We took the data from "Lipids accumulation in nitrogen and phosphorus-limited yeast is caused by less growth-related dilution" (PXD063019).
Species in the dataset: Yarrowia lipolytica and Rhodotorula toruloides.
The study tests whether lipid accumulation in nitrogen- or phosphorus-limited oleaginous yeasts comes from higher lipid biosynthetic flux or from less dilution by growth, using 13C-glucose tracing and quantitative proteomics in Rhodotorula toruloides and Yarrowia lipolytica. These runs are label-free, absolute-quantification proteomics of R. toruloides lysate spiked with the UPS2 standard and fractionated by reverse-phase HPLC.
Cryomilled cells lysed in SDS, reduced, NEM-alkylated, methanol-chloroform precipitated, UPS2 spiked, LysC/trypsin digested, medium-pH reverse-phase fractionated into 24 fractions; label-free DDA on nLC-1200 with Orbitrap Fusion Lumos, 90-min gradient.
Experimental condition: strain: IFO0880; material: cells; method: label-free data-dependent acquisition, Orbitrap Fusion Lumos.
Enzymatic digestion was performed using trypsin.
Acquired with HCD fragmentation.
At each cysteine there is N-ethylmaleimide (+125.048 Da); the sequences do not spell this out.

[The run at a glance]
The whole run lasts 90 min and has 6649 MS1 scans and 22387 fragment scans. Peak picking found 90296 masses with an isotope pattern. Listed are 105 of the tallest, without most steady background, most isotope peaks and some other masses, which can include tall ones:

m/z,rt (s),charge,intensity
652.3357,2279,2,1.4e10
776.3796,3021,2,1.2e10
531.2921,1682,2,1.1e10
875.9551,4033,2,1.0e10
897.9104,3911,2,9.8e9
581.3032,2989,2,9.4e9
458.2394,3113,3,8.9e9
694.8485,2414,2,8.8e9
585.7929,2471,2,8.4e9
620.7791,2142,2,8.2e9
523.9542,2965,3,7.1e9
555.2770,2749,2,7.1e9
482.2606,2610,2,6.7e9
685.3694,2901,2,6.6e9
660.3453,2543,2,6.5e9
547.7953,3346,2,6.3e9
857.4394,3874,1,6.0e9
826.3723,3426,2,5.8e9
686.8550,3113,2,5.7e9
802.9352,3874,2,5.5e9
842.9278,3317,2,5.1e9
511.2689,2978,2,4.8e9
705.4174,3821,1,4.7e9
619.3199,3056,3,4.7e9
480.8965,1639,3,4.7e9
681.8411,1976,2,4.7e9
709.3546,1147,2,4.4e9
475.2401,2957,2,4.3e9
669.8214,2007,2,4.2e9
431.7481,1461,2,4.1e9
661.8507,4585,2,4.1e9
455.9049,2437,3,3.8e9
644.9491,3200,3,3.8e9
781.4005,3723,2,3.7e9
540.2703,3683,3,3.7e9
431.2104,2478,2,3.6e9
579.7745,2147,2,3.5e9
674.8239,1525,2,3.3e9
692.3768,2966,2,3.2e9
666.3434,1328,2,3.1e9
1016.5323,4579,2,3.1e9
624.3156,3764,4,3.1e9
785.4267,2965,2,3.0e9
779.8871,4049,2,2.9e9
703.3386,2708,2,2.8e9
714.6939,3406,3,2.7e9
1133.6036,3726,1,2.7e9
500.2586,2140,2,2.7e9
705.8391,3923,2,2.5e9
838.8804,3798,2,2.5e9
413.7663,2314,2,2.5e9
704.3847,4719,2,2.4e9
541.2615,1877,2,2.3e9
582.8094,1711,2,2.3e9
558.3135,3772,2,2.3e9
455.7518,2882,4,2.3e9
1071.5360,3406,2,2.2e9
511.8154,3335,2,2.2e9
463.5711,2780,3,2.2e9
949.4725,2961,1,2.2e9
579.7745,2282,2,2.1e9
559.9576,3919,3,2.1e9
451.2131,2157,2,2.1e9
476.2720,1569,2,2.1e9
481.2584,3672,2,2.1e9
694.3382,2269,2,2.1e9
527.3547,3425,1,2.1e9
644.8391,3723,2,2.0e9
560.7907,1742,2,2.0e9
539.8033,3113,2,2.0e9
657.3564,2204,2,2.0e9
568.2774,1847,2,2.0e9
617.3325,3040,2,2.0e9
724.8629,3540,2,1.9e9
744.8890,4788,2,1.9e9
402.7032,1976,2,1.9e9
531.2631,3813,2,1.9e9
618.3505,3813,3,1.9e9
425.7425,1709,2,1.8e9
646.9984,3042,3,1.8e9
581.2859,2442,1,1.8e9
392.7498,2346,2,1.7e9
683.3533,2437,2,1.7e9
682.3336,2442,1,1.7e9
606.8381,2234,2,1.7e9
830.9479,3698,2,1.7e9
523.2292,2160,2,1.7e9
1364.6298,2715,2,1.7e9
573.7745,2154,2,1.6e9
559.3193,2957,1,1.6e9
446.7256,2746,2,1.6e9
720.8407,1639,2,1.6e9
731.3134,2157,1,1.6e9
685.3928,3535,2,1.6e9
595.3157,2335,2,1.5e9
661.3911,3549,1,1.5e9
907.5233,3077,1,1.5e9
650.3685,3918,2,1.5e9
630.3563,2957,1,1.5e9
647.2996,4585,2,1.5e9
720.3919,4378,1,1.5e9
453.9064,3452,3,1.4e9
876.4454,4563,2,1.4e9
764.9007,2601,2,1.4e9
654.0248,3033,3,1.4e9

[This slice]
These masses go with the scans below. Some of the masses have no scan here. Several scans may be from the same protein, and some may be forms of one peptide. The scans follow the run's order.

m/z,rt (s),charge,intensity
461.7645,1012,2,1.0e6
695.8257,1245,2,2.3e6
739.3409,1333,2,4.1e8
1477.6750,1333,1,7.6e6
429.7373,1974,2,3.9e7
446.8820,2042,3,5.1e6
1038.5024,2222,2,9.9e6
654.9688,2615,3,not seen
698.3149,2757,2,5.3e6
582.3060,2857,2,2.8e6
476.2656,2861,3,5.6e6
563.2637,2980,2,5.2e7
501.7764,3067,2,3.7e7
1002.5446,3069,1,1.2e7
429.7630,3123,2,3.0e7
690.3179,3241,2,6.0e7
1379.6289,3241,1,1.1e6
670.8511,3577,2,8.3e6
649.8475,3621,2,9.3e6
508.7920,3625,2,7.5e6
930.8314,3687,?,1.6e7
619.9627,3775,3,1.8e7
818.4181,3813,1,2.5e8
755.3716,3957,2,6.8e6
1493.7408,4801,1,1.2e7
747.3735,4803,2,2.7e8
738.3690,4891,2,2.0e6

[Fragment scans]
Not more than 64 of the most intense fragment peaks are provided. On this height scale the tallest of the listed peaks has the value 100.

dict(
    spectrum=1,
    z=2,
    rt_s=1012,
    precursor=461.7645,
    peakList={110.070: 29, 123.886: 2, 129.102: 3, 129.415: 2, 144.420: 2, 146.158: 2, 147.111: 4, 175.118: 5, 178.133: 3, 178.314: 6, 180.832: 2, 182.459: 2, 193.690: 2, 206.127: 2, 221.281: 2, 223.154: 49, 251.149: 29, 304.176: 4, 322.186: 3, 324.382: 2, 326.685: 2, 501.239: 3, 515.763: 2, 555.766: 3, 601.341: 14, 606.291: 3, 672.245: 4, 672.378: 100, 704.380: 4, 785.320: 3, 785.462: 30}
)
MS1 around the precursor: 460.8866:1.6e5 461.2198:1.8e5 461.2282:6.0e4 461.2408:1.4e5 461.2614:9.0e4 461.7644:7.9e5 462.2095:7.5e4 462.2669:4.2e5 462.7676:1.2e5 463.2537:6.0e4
Putative peptide: HIAGIQQR
Certainty: fair, 70%
Annotated peaks:
- imm. H, 110.070
- y1, 175.118
- a2, 223.154
- b2, 251.149
- b3-H2O, 304.176
- b3, 322.186
- y5, 601.341
- y6, 672.378
- y7, 785.462

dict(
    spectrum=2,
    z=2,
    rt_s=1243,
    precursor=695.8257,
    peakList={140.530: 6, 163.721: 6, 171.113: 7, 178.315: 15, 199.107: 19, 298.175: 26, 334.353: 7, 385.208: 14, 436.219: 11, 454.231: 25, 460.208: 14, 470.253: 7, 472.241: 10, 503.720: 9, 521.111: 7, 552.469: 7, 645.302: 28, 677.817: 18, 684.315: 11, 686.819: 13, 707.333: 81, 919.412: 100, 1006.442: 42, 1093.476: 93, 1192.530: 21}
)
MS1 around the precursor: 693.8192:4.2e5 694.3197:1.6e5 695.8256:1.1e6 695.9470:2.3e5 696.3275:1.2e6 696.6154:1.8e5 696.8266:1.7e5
Putative peptide: TPVSSPDPSSSSSR
Certainty: firm, 99%
Annotated peaks:
- a2, 171.113
- b2, 199.107
- b3, 298.175
- b4, 385.208
- y4, 436.219
- b5-H2O, 454.231
- y9++, 460.208
- b5, 472.241
- y10++, 503.720
- y13++, 645.302
- b7, 684.315
- precursor-H2O++, 686.819
- y7, 707.333
- y9, 919.412
- y10, 1006.442
- y11, 1093.476
- y12, 1192.530

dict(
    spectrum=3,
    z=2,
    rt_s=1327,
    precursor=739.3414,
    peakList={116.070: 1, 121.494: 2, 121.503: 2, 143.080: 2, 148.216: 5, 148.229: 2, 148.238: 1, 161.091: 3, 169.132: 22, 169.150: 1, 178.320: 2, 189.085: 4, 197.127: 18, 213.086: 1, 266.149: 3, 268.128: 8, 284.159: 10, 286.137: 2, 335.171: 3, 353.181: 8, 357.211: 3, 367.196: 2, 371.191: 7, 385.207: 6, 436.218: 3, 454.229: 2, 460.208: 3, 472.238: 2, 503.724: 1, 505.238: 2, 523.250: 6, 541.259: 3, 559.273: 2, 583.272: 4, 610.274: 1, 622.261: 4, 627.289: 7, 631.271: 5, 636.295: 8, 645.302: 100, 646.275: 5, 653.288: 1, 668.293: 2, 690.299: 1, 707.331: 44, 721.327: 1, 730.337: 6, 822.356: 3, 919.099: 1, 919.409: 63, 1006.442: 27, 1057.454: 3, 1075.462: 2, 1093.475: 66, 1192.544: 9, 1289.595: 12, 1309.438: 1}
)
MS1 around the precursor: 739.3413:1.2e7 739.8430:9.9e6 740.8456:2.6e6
Against scan 2, this peptide measures about 87.03 Da heavier. Recurring here: that scan's y7, y9, y9++, y10, y10++, y11, y12 and y13++. Moved by the same mass: that scan's b2 to 286.137 (b3 here), b3 to 385.207 (b4 here), b4 to 472.238 (b5 here), b5 to 559.273 (b6 here).
Putative peptide: STPVSSPDPSSSSSR
Certainty: firm, 99%
Annotated peaks:
- a2, 161.091
- internal PV-CO, 169.132
- b2, 189.085
- internal PV, 197.127
- internal PD, 213.086
- internal PVS-H2O, 266.149
- b3-H2O, 268.128
- internal PVS, 284.159
- b3, 286.137
- a4, 357.211
- b4-H2O, 367.196
- internal PVSS, 371.191
- b4, 385.207
- y4, 436.218
- b5-H2O, 454.229
- y9++, 460.208
- b5, 472.238
- y10++, 503.724
- y5-H2O, 505.238
- y5, 523.250
- b6-H2O, 541.259
- b6, 559.273
- internal PVSSPD, 583.272
- y6, 610.274
- y13-H2O++, 636.295
- y13++, 645.302
- y7-NH3, 690.299
- y7, 707.331
- precursor-H2O++, 730.337
- y8, 822.356
- y9, 919.409
- y10, 1006.442
- y11-H2O, 1075.462
- y11, 1093.475
- y12, 1192.544
- y13, 1289.595

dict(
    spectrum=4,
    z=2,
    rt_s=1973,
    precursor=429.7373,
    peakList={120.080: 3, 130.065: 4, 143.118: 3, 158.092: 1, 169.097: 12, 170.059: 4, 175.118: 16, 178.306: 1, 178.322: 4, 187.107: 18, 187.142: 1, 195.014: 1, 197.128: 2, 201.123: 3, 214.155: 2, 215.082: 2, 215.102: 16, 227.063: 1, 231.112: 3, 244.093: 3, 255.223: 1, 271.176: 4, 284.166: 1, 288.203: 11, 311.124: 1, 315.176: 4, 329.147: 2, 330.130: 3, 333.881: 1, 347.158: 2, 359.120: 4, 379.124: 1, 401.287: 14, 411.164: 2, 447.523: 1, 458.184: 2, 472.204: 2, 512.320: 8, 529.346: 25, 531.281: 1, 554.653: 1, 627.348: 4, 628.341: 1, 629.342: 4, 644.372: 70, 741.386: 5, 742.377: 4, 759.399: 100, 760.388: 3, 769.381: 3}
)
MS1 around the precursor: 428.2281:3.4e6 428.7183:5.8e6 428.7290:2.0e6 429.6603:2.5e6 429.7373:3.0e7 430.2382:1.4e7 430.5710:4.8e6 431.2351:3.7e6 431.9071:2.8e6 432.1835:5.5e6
Putative peptide: VDDQIIR
Certainty: firm, 99%
Annotated peaks:
- y1-NH3, 158.092
- y1, 175.118
- a2, 187.107
- b2, 215.102
- internal DQ, 244.093
- y2-NH3, 271.176
- y2, 288.203
- b3, 330.130
- internal DDQ, 359.120
- y3, 401.287
- b4, 458.184
- internal DDQI, 472.204
- y4-NH3, 512.320
- y4, 529.346
- y5-NH3, 627.348
- y5, 644.372
- y6-H2O, 741.386
- y6-NH3, 742.377
- y6, 759.399

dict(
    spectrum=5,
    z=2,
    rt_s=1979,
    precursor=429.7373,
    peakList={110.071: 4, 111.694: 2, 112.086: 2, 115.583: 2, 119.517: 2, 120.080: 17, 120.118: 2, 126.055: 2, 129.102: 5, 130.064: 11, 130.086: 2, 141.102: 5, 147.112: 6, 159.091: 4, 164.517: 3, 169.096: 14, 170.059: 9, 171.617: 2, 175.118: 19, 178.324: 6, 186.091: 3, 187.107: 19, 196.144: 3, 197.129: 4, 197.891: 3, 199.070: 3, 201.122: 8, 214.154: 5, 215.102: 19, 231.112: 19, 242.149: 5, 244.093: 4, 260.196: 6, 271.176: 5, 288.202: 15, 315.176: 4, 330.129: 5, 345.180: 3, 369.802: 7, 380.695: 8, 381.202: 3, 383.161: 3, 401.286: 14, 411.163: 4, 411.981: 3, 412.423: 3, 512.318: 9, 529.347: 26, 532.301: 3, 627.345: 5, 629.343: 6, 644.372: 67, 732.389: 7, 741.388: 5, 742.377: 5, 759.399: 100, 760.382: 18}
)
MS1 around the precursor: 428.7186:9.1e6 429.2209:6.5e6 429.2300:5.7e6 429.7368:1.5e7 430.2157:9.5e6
The same precursor as scan 4 and at about the same time. Shared peaks include scan 4's b2, b3, y1, y2, y3, y4, y5 and y6.
Putative peptide: VDDQIIR
Certainty: firm, 99%
Annotated peaks:
- imm. R-NH3, 112.086
- y1, 175.118
- a2, 187.107
- internal QI-CO, 214.154
- b2, 215.102
- internal QI, 242.149
- internal DQ, 244.093
- y2-NH3, 271.176
- y2, 288.202
- b3, 330.129
- y3, 401.286
- y4-NH3, 512.318
- y4, 529.347
- y5-NH3, 627.345
- y5, 644.372
- y6-H2O, 741.388
- y6-NH3, 742.377
- y6, 759.399

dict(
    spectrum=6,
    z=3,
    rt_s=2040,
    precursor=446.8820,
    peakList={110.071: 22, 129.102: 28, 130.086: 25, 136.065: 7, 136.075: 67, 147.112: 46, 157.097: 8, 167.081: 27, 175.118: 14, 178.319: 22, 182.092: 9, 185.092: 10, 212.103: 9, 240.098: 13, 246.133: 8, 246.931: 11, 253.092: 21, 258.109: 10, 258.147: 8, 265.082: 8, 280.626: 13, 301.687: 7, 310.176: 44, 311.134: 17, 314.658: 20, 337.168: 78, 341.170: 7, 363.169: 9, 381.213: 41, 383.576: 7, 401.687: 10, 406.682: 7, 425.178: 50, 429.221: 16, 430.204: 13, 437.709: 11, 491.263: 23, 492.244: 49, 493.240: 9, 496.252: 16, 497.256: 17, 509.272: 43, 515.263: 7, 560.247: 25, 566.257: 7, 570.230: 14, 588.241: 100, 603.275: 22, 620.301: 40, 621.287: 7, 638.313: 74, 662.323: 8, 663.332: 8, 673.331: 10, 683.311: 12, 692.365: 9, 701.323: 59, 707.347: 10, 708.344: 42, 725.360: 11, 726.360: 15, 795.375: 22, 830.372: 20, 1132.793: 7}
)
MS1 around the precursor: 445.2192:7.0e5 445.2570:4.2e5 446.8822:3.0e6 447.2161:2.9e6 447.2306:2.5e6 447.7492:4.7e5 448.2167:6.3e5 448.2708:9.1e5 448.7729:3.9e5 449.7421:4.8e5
Putative peptide: TAHDYLEQAYK
Certainty: firm, 99%
Annotated peaks:
- imm. H, 110.071
- y1-H2O, 129.102
- y1-NH3, 130.086
- imm. Y, 136.075
- y1, 147.112
- internal EQ-H2O, 240.098
- internal HD, 253.092
- internal EQ, 258.109
- y2, 310.176
- internal QAY, 363.169
- y3, 381.213
- b7-H2O++, 406.682
- b4, 425.178
- y4-H2O, 491.263
- y4-NH3, 492.244
- y4, 509.272
- a5, 560.247
- b5-H2O, 570.230
- b5, 588.241
- y5-H2O, 620.301
- y5-NH3, 621.287
- y5, 638.313
- a6, 673.331
- b6-H2O, 683.311
- b6, 701.323
- b7, 830.372

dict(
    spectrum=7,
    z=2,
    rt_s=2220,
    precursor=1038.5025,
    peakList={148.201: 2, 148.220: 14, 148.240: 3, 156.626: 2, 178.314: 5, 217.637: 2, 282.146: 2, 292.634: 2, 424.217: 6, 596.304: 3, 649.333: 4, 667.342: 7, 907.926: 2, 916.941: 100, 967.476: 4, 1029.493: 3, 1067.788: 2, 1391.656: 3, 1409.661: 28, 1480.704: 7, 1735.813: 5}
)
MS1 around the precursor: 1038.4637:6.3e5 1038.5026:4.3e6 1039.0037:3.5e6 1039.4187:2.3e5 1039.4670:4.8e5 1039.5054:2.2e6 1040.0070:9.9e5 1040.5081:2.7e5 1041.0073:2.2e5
Putative peptide: AATPPSAAPATNGTFATSNGGSK
Certainty: tentative, 60%
Annotated peaks:
- internal PPS, 282.146
- internal PPSAA, 424.217
- b7, 596.304
- b8-H2O, 649.333
- b8, 667.342
- y20-H2O++, 907.926
- y20++, 916.941
- y21++, 967.476
- precursor-H2O++, 1029.493
- y15-H2O, 1391.656
- y15, 1409.661
- y16, 1480.704
- y19, 1735.813

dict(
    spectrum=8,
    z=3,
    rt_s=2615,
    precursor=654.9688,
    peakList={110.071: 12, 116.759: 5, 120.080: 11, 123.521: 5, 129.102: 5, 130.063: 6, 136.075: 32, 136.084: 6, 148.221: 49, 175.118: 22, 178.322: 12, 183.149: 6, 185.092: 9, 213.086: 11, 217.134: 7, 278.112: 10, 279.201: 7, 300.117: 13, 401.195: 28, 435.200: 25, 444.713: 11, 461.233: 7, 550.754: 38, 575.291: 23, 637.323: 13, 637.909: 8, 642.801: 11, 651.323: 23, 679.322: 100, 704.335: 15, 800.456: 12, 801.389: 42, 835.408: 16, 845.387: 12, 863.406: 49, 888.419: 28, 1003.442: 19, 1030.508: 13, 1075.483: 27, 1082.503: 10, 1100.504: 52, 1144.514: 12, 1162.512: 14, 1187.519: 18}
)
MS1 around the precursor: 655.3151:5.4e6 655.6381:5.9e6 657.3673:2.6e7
Putative peptide: RDYPFPSPDSPENATNR
Certainty: firm, 99%
Annotated peaks:
- imm. F, 120.080
- imm. Y, 136.075
- y1, 175.118
- internal PS, 185.092
- internal PD, 213.086
- internal SPD, 300.117
- y7++, 401.195
- b3, 435.200
- y8++, 444.713
- y10++, 550.754
- y5, 575.291
- y12++, 642.801
- a5, 651.323
- b5, 679.322
- y6, 704.335
- y7, 801.389
- a7, 835.408
- b7-H2O, 845.387
- b7, 863.406
- y8, 888.419
- y9, 1003.442
- b9, 1075.483
- y10-H2O, 1082.503
- y10, 1100.504
- b10-H2O, 1144.514
- b10, 1162.512
- y11, 1187.519

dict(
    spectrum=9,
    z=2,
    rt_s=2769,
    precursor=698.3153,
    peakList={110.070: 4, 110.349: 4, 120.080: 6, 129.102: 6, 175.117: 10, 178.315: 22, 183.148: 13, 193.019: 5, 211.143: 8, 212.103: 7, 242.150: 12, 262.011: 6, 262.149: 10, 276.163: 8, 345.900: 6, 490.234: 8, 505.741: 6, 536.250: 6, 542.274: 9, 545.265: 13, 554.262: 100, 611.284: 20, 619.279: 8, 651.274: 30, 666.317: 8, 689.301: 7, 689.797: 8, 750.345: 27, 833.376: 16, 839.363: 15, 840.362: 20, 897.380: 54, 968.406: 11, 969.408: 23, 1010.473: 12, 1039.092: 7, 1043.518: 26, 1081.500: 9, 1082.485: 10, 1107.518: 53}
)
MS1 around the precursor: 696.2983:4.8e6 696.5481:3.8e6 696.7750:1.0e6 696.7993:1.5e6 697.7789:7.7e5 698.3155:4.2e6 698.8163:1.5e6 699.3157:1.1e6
Putative peptide: SSNPIM[+15.9949]VDMETR
Certainty: firm, 99%
Annotated peaks:
- y1, 175.117
- internal PI-CO, 183.148
- internal PI, 211.143
- internal NP, 212.103
- y2, 276.163
- y8++, 505.741
- y4, 536.250
- y9++, 554.262
- y10++, 611.284
- y5, 651.274
- precursor-CH4SO++, 666.317
- precursor-NH3++, 689.797
- y6, 750.345
- y7-CH4SO, 833.376
- y7, 897.380
- y8, 1010.473
- y9-CH4SO, 1043.518
- y9, 1107.518

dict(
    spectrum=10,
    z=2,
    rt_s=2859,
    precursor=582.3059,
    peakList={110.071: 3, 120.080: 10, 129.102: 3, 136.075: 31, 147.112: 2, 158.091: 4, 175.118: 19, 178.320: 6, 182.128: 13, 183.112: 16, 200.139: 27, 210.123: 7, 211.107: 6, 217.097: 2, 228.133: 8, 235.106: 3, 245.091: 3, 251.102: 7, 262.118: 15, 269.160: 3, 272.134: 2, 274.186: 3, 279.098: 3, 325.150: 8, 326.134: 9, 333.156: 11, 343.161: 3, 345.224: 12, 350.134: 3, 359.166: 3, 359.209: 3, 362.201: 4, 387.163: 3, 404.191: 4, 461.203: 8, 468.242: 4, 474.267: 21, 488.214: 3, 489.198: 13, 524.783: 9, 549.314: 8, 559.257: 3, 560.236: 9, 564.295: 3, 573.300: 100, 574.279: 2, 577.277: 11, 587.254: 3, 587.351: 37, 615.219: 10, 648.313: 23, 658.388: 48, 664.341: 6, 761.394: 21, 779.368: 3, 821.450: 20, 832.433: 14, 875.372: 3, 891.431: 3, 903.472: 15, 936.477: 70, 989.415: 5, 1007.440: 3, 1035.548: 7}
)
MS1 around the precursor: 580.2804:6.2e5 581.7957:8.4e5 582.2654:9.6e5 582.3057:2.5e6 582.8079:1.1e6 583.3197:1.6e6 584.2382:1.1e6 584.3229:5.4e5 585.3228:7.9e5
Putative peptide: QVDYALEAVR
Certainty: firm, 99%
Annotated peaks:
- imm. Y, 136.075
- y1-NH3, 158.091
- y1, 175.118
- a2, 200.139
- b2-H2O, 210.123
- b2-NH3, 211.107
- b2, 228.133
- internal YA, 235.106
- internal DY-CO, 251.102
- y2, 274.186
- internal DY, 279.098
- b3-H2O, 325.150
- b3-NH3, 326.134
- b3, 343.161
- y3, 345.224
- internal DYA, 350.134
- y4, 474.267
- b4-H2O, 488.214
- b4-NH3, 489.198
- b5-NH3, 560.236
- precursor-H2O++, 573.300
- y5, 587.351
- y6, 658.388
- y7, 821.450
- y8, 936.477
- y9, 1035.548

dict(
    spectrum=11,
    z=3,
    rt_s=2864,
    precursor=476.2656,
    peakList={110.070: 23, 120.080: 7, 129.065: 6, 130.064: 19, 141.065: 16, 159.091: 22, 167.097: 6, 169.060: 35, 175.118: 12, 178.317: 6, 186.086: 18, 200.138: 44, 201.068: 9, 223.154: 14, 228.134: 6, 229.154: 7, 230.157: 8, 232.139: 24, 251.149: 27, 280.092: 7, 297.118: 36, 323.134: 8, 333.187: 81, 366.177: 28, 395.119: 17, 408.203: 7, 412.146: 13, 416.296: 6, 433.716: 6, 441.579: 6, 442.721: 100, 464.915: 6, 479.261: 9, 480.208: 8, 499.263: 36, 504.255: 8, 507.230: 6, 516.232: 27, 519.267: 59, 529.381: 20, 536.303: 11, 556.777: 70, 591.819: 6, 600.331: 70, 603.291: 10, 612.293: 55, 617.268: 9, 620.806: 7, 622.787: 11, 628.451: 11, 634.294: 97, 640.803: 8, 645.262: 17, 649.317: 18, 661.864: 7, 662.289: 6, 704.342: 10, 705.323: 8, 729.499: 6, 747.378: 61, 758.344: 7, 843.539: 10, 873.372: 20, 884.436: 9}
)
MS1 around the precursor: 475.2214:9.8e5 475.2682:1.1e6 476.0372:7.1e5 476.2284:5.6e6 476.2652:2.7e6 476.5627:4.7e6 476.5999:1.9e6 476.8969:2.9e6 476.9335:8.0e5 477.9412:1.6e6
Putative peptide: NIGACNTVIIRK
Certainty: good, 90%
Annotated peaks:
- a2, 200.138
- b2, 228.134
- y3, 416.296
- y4, 529.381
- y8++, 536.303
- y10-NH3++, 591.819
- y10++, 600.331
- y5, 628.451
- y6, 729.499
- y7, 843.539

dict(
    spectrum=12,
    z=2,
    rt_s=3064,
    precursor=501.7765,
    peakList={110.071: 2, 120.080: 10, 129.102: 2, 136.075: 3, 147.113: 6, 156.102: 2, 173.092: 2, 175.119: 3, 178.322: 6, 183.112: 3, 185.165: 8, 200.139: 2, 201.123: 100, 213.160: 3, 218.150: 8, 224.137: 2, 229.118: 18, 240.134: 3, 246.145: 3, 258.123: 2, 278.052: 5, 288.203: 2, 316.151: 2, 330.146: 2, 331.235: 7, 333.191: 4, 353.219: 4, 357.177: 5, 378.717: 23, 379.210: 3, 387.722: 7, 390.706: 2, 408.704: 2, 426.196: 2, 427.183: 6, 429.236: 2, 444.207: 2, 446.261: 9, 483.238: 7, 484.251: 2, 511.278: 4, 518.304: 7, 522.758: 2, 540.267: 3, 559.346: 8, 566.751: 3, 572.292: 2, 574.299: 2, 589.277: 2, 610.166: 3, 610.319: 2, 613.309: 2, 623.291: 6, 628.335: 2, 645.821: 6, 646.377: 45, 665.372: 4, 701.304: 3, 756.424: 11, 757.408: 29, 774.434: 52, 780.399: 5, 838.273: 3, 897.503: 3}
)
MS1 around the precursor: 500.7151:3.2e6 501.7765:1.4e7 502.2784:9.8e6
Putative peptide: DIQSLDLAK
Certainty: firm, 99%
Annotated peaks:
- y1-H2O, 129.102
- y1, 147.113
- y2-H2O, 200.139
- a2, 201.123
- y2, 218.150
- b2, 229.118
- internal SLD, 316.151
- y3, 331.235
- b3, 357.177
- y7-H2O++, 378.717
- y7-NH3++, 379.210
- y7++, 387.722
- b4-H2O, 426.196
- b4-NH3, 427.183
- y4-NH3, 429.236
- b4, 444.207
- y4, 446.261
- b5-NH3, 540.267
- y5, 559.346
- y6, 646.377
- y7-H2O, 756.424
- y7-NH3, 757.408
- y7, 774.434

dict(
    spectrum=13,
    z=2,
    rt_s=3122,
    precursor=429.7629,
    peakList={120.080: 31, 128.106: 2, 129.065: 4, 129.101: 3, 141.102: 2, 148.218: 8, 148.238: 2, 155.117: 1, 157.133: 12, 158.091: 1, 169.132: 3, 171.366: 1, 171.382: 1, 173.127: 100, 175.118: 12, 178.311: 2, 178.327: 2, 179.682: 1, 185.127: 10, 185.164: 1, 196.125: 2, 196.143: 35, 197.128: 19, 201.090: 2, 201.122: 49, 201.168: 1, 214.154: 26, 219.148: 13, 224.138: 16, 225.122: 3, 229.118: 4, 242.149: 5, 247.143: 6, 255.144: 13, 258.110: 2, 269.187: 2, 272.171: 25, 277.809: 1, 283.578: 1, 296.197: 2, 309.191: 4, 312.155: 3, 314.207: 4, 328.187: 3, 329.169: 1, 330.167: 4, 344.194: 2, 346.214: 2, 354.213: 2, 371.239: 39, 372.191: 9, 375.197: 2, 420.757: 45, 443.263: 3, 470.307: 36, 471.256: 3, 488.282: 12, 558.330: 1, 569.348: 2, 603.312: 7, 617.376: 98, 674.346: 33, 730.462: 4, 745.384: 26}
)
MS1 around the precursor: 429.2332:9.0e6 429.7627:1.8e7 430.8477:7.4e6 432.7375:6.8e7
Putative peptide: QIFVVPR
Certainty: firm, 99%
Annotated peaks:
- imm. F, 120.080
- y1-NH3, 158.091
- internal VP-CO, 169.132
- y1, 175.118
- internal VP, 197.128
- a2, 214.154
- internal FV-CO, 219.148
- b2-H2O, 224.138
- b2-NH3, 225.122
- b2, 242.149
- internal FV, 247.143
- y2-NH3, 255.144
- y2, 272.171
- internal VVP, 296.197
- y5++, 309.191
- internal FVV, 346.214
- y3-NH3, 354.213
- y3, 371.239
- b3-NH3, 372.191
- precursor-H2O++, 420.757
- internal FVVP, 443.263
- y4, 470.307
- b4-NH3, 471.256
- b4, 488.282
- b5-H2O, 569.348
- y5, 617.376
- y6, 730.462

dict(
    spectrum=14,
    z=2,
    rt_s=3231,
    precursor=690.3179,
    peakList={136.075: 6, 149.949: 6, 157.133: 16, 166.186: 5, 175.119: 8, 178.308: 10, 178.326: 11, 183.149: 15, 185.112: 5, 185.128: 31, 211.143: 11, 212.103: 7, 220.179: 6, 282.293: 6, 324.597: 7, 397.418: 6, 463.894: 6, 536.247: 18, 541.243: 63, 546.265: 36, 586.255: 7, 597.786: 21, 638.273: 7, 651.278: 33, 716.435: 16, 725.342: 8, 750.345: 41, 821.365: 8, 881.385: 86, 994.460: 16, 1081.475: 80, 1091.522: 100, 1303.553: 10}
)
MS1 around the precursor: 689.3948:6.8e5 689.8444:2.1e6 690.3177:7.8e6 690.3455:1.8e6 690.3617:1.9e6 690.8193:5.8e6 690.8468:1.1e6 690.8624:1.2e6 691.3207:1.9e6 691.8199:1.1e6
Against scan 9, the neutral mass is about 15.99 Da lighter. Shared peaks include that scan's y1, y4, y5 and y6. Shifted by that mass, divided by the ion's charge: scan 9's y7 to 881.385, y9 to 1091.522, y9++ to 546.265.
Putative peptide: SSNPIMVDMETR
Certainty: firm, 99%
Annotated peaks:
- y1, 175.119
- internal PI-CO, 183.149
- internal PI, 211.143
- internal NP, 212.103
- y4, 536.247
- y9++, 546.265
- y5, 651.278
- y6, 750.345
- y7, 881.385
- y9, 1091.522

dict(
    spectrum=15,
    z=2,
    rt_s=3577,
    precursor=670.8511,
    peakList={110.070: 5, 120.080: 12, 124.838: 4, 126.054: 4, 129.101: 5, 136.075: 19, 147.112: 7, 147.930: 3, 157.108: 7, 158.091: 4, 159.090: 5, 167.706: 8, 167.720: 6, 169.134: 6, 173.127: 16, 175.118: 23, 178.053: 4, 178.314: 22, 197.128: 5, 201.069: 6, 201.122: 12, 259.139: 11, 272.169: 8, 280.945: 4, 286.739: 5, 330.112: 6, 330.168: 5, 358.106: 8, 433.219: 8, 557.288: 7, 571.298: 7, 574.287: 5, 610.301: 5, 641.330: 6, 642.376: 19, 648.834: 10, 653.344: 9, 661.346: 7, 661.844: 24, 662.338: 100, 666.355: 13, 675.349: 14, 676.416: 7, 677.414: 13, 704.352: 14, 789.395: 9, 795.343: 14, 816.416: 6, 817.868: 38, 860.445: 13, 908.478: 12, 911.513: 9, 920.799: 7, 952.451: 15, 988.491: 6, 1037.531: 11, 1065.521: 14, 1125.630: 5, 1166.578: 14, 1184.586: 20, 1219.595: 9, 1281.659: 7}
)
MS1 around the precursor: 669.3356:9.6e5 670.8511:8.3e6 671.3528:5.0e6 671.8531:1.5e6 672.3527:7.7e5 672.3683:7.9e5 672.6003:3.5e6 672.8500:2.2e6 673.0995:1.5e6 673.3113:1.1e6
Putative peptide: RFELENYLTR
Certainty: firm, 99%
Annotated peaks:
- imm. F, 120.080
- imm. Y, 136.075
- y1-H2O, 157.108
- y1-NH3, 158.091
- y1, 175.118
- y2-NH3, 259.139
- b3, 433.219
- precursor-H2O++, 661.844
- precursor-NH3++, 662.338
- y5, 666.355
- b5, 675.349
- b6, 789.395
- y7, 908.478
- b7, 952.451
- y8, 1037.531
- b8, 1065.521
- b9, 1166.578
- y9, 1184.586

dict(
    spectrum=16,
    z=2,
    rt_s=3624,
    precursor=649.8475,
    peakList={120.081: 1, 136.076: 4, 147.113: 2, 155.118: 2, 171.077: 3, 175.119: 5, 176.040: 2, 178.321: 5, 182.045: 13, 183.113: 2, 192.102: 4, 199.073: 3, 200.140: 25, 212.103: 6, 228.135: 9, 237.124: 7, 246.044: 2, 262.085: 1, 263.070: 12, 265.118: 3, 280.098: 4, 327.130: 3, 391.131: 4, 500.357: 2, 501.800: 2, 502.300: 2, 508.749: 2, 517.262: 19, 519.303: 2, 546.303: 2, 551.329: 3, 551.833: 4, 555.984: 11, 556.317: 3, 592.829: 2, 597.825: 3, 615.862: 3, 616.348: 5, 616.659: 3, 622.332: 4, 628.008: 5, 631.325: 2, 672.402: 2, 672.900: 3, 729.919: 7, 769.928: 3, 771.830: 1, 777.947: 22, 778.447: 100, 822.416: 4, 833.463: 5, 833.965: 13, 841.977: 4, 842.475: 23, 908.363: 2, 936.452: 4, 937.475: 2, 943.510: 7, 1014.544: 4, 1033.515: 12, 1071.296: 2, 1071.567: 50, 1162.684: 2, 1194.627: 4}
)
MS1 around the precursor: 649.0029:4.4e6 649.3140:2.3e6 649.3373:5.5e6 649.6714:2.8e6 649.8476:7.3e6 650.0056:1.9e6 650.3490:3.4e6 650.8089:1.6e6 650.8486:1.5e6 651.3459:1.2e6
Putative peptide: NIGACNTVIIR
Certainty: good, 85%
Annotated peaks:
- y1, 175.119
- a2, 200.140
- b2, 228.135
- y4, 500.357
- y10++, 592.829
- y7, 943.510
- y8, 1014.544
- y9, 1071.567

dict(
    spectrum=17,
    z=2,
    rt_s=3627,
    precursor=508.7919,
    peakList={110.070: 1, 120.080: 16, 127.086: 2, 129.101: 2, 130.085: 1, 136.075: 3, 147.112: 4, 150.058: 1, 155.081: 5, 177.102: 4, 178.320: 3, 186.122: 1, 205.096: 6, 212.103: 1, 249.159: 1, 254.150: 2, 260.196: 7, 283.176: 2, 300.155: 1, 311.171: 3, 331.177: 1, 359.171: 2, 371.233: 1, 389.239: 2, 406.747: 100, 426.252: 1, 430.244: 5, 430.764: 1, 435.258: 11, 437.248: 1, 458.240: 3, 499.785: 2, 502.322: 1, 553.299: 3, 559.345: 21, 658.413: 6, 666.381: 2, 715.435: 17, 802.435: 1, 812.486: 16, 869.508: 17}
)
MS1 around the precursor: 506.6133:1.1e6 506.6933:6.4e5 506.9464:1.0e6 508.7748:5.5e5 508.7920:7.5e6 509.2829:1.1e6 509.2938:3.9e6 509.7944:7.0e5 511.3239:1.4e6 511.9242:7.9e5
Putative peptide: FGPGVGIELK
Certainty: firm, 99%
Annotated peaks:
- imm. F, 120.080
- internal GP-CO, 127.086
- y1-H2O, 129.101
- y1-NH3, 130.085
- y1, 147.112
- internal GP, 155.081
- a2, 177.102
- b2, 205.096
- internal GPG, 212.103
- internal PGV, 254.150
- y2, 260.196
- internal GIE, 300.155
- internal GPGV, 311.171
- a4, 331.177
- b4, 359.171
- y3, 389.239
- y8++, 406.747
- y9-H2O++, 426.252
- a5, 430.244
- y9++, 435.258
- b5, 458.240
- precursor-H2O++, 499.785
- y4, 502.322
- internal PGVGIE, 553.299
- y5, 559.345
- y6, 658.413
- y7, 715.435
- y8, 812.486
- y9, 869.508

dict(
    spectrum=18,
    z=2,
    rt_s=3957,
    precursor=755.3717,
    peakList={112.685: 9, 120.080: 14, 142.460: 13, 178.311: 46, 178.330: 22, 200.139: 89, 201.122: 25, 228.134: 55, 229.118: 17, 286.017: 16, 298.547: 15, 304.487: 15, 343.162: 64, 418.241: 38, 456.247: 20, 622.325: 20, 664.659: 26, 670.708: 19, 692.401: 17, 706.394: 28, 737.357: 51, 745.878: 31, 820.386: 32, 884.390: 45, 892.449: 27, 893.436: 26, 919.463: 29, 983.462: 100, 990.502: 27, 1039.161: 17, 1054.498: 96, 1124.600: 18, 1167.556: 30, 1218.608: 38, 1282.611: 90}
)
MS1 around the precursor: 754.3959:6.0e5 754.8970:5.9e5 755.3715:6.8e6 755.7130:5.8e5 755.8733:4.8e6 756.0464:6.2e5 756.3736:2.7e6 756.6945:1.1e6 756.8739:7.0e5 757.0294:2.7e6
Putative peptide: NIDLAVM[+15.9949]DGFGSVR
Certainty: firm, 99%
Annotated peaks:
- imm. F, 120.080
- a2, 200.139
- internal ID-CO, 201.122
- b2, 228.134
- internal ID, 229.118
- b3, 343.162
- y4, 418.241
- b4, 456.247
- y6, 622.325
- y7, 737.357
- y8, 884.390
- y9-CH4SO, 919.463
- y9, 983.462
- y10-CH4SO, 990.502
- y10, 1054.498
- y12-CH4SO, 1218.608
- y12, 1282.611

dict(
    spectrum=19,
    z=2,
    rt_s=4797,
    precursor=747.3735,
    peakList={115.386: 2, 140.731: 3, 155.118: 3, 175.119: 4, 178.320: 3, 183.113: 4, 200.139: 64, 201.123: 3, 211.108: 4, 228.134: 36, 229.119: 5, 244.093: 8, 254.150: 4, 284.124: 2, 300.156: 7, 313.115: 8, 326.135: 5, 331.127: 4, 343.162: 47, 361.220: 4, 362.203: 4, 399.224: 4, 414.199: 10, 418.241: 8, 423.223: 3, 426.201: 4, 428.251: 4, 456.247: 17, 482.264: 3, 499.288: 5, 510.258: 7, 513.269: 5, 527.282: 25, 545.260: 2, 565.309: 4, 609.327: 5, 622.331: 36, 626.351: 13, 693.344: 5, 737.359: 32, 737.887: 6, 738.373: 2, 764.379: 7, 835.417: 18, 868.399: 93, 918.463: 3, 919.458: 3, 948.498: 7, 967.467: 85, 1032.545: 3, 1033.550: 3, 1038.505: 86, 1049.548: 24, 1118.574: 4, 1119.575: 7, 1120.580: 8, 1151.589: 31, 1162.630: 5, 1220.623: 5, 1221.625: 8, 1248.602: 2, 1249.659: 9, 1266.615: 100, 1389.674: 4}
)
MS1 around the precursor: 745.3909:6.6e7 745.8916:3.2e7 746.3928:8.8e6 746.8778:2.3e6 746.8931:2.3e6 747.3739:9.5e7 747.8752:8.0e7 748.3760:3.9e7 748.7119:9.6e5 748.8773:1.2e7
Compared with scan 18, the neutral mass is about 16.00 Da lighter. The peaks in common include that scan's b2, b3, b4, y4, y6 and y7. Shifted by that mass: scan 18's y8 to 868.399, y9 to 967.467, y10 to 1038.505, y12 to 1266.615.
Putative peptide: NIDLAVMDGFGSVR
Certainty: firm, 99%
Annotated peaks:
- y1, 175.119
- a2, 200.139
- internal ID-CO, 201.123
- b2-NH3, 211.108
- b2, 228.134
- internal ID, 229.119
- internal DLA, 300.156
- b3-NH3, 326.135
- b3, 343.162
- y3, 361.220
- internal DLAV, 399.224
- y4, 418.241
- a4, 428.251
- b4, 456.247
- a5, 499.288
- b5-NH3, 510.258
- b5, 527.282
- y5, 565.309
- b6-NH3, 609.327
- y6, 622.331
- b6, 626.351
- y7, 737.359
- precursor-H2O++, 738.373
- y8, 868.399
- y9, 967.467
- y10, 1038.505
- y11, 1151.589
- y12-H2O, 1248.602
- y12, 1266.615
Probably mixed in: DQSITIAASSGLSDK, charge 2, m/z 746.88; its peaks: b2 244.093, b3 331.127, b5 545.260, y7 693.344, y8 764.379, y9 835.417, y10 948.498, y11 1049.548, y12 1162.630, y13 1249.659

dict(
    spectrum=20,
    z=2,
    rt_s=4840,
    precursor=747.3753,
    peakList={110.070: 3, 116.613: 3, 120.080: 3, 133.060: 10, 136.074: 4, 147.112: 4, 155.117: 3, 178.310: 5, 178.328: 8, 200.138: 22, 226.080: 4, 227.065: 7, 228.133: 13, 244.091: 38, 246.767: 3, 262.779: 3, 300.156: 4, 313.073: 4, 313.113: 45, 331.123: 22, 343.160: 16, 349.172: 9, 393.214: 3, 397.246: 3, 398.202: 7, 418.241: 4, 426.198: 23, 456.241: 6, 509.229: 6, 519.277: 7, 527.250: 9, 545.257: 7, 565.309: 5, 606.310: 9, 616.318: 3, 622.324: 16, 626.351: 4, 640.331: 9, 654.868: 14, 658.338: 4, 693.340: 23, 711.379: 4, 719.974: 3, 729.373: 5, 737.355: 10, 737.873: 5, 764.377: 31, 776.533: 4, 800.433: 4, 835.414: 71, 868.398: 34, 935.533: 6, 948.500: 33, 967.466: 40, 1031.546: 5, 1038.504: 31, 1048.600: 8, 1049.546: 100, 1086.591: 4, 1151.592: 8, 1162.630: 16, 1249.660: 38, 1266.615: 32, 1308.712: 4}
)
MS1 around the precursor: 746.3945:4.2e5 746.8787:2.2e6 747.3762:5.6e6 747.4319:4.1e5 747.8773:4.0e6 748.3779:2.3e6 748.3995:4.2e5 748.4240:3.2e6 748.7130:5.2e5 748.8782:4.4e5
Same precursor as scan 19. Shared peaks include that scan's y5, y6, y7, y8, y9, y10, y11 and y12.
Putative peptide: NIDLAVMDGFGSVR
Certainty: firm, 99%
Annotated peaks:
- imm. F, 120.080
- a2, 200.138
- b2, 228.133
- internal DLA, 300.156
- b3, 343.160
- y4, 418.241
- b4, 456.241
- y5, 565.309
- y6, 622.324
- b6, 626.351
- y7, 737.355
- y8, 868.398
- y9, 967.466
- y10, 1038.504
- y11, 1151.592
- y12, 1266.615
Probably mixed in: DQSITIAASSGLSDK, charge 2, m/z 746.88; its peaks: y1 147.112, b2 244.091, b3 331.123, y3 349.172, y5 519.277, b5 545.257, y6 606.310, b6 658.338, y7 693.340, b7 729.373, y8 764.377, y9 835.414, y10 948.500, y11 1049.546, y12 1162.630, y13 1249.660

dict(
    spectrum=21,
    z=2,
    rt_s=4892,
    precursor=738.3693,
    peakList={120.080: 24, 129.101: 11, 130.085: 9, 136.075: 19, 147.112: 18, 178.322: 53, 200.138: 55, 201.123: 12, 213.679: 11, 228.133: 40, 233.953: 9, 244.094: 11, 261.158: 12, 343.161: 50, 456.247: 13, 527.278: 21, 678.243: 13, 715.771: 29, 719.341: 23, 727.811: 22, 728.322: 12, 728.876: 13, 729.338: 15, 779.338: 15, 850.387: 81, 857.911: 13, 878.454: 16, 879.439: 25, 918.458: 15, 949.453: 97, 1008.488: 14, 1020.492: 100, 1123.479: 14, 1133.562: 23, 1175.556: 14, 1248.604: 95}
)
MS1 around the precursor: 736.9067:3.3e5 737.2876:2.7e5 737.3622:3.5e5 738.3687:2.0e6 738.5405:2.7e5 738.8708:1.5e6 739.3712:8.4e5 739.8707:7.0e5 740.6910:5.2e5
Putative peptide: NIDLAVMD[-18.0106]GFGSVR
Certainty: speculative, 20%
Next best: NIDLAVMDGFGS[-18.0106]VR - speculative, 20%
Annotated peaks (first sequence):
- imm. F, 120.080
- a2, 200.138
- b2, 228.133
- b3, 343.161
- b4, 456.247
- b5, 527.278
- y7, 719.341
- y8, 850.387
- y9, 949.453
- y10, 1020.492
- y11, 1133.562
- y12, 1248.604

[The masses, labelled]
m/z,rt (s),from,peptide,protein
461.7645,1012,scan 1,HIAGIQQR (uncertain),"BY PROTMAP: gi|472583753|gb|EMS21377.1| 20S proteasome subunit alpha 4 [Rhodosporidium toruloides NP11] gi|647402171|emb|CDR48451.1| RHTO0S18e00342g1_1 [Rhodosporidium toruloides] (A0A0K3CH20), if the peptide is right"
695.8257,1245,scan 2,TPVSSPDPSSSSSR,Bi-functional protein secreted alpha-amylase/dextrinase (A0A2T0AII7)
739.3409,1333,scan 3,STPVSSPDPSSSSSR,Bi-functional protein secreted alpha-amylase/dextrinase (A0A2T0AII7)
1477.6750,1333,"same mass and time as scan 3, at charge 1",STPVSSPDPSSSSSR,Bi-functional protein secreted alpha-amylase/dextrinase (A0A2T0AII7)
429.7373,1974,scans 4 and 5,VDDQIIR,Coronin (A0A0K3C4W7)
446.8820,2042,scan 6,TAHDYLEQAYK,RNA helicase (A0A0K3CDU6)
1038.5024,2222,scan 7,AATPPSAAPATNGTFATSNGGSK (uncertain),"Coronin (A0A0K3C4W7), if the peptide is right"
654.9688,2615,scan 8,RDYPFPSPDSPENATNR,BY PROTMAP: gi|472581655|gb|EMS19378.1| Frequency clock protein [Rhodosporidium toruloides NP11] gi|647398382|emb|CDR42241.1| RHTO0S06e11408g1_1 [Rhodosporidium toruloides] (A0A0K3CGP7)
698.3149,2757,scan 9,SSNPIM[+15.9949]VDMETR,Coronin (A0A0K3C4W7)
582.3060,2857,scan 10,QVDYALEAVR,BY PROTMAP: gi|472583753|gb|EMS21377.1| 20S proteasome subunit alpha 4 [Rhodosporidium toruloides NP11] gi|647402171|emb|CDR48451.1| RHTO0S18e00342g1_1 [Rhodosporidium toruloides] (A0A0K3CH20)
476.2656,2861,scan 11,NIGACNTVIIRK,BY PROTMAP: gi|472583679|gb|EMS21303.1| shikimate 5-dehydrogenase [Rhodosporidium toruloides NP11] gi|647403277|emb|CDR49419.1| RHTO0S26e01354g1_1 [Rhodosporidium toruloides] (A0A0K3CDC2)
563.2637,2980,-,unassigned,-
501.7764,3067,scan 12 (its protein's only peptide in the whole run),DIQSLDLAK,BY PROTMAP: gi|472581748|gb|EMS19471.1| GARP complex subunit Vps53 [Rhodosporidium toruloides NP11] gi|647398288|emb|CDR42053.1| RHTO0S06e09230g1_1 [Rhodosporidium toruloides] (A0A0K3CCF6) (rests on one peptide)
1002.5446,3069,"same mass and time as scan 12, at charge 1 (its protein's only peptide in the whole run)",DIQSLDLAK,BY PROTMAP: gi|472581748|gb|EMS19471.1| GARP complex subunit Vps53 [Rhodosporidium toruloides NP11] gi|647398288|emb|CDR42053.1| RHTO0S06e09230g1_1 [Rhodosporidium toruloides] (A0A0K3CCF6) (rests on one peptide)
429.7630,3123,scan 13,QIFVVPR,RNA helicase (A0A0K3CDU6)
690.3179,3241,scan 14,SSNPIMVDMETR,Coronin (A0A0K3C4W7)
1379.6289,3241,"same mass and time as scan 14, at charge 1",SSNPIMVDMETR,Coronin (A0A0K3C4W7)
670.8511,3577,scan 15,RFELENYLTR,BY PROTMAP: gi|472581655|gb|EMS19378.1| Frequency clock protein [Rhodosporidium toruloides NP11] gi|647398382|emb|CDR42241.1| RHTO0S06e11408g1_1 [Rhodosporidium toruloides] (A0A0K3CGP7)
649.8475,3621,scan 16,NIGACNTVIIR,BY PROTMAP: gi|472583679|gb|EMS21303.1| shikimate 5-dehydrogenase [Rhodosporidium toruloides NP11] gi|647403277|emb|CDR49419.1| RHTO0S26e01354g1_1 [Rhodosporidium toruloides] (A0A0K3CDC2)
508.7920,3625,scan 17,FGPGVGIELK,RNA helicase (A0A0K3CDU6)
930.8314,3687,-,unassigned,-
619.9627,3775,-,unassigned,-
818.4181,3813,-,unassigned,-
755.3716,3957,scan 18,NIDLAVM[+15.9949]DGFGSVR,BY PROTMAP: gi|472583753|gb|EMS21377.1| 20S proteasome subunit alpha 4 [Rhodosporidium toruloides NP11] gi|647402171|emb|CDR48451.1| RHTO0S18e00342g1_1 [Rhodosporidium toruloides] (A0A0K3CH20)
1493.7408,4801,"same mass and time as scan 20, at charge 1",NIDLAVMDGFGSVR,BY PROTMAP: gi|472583753|gb|EMS21377.1| 20S proteasome subunit alpha 4 [Rhodosporidium toruloides NP11] gi|647402171|emb|CDR48451.1| RHTO0S18e00342g1_1 [Rhodosporidium toruloides] (A0A0K3CH20)
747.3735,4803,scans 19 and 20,NIDLAVMDGFGSVR,BY PROTMAP: gi|472583753|gb|EMS21377.1| 20S proteasome subunit alpha 4 [Rhodosporidium toruloides NP11] gi|647402171|emb|CDR48451.1| RHTO0S18e00342g1_1 [Rhodosporidium toruloides] (A0A0K3CH20)
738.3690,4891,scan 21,NIDLAVMD[-18.0106]GFGSVR (only a guess),"BY PROTMAP: gi|472583753|gb|EMS21377.1| 20S proteasome subunit alpha 4 [Rhodosporidium toruloides NP11] gi|647402171|emb|CDR48451.1| RHTO0S18e00342g1_1 [Rhodosporidium toruloides] (A0A0K3CH20), if the peptide is right"

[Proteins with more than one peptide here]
- Scans 2 and 3: 2 peptides of Bi-functional protein secreted alpha-amylase/dextrinase (AAT19DRAFT_8903, A0A2T0AII7). These scans cover residues 32-46 of its 231 residues.
- Scans 4, 5, 9 and 14: 2 peptides of Coronin (FGENESH: predicted gene_1.555, A0A0K3C4W7). These scans cover residues 110-116 and 388-399 of its 525 residues. Scan 7 may belong here too.
- Scans 6, 13 and 17: 3 peptides of RNA helicase (FGENESH: predicted gene_5.173, A0A0K3CDU6). These scans cover residues 675-685 and 1309-1325 of its 1341 residues.
- Scans 8 and 15: 2 peptides of BY PROTMAP: gi|472581655|gb|EMS19378.1| Frequency clock protein [Rhodosporidium toruloides NP11] gi|647398382|emb|CDR42241.1| RHTO0S06e11408g1_1 [Rhodosporidium toruloides] (FGENESH: predicted gene_3.638, A0A0K3CGP7). These scans cover residues 332-341 and 893-909 of its 1096 residues.
- Scans 10, 18, 19 and 20: 2 peptides of BY PROTMAP: gi|472583753|gb|EMS21377.1| 20S proteasome subunit alpha 4 [Rhodosporidium toruloides NP11] gi|647402171|emb|CDR48451.1| RHTO0S18e00342g1_1 [Rhodosporidium toruloides] (FGENESH: predicted gene_4.118, A0A0K3CH20). These scans cover residues 19-28 and 205-218 of its 284 residues. Scans 1 and 21 may belong here too.
- Scans 11 and 16: 2 peptides of BY PROTMAP: gi|472583679|gb|EMS21303.1| shikimate 5-dehydrogenase [Rhodosporidium toruloides NP11] gi|647403277|emb|CDR49419.1| RHTO0S26e01354g1_1 [Rhodosporidium toruloides] (FGENESH: predicted gene_4.182, A0A0K3CDC2). These scans cover residues 92-103 of its 322 residues.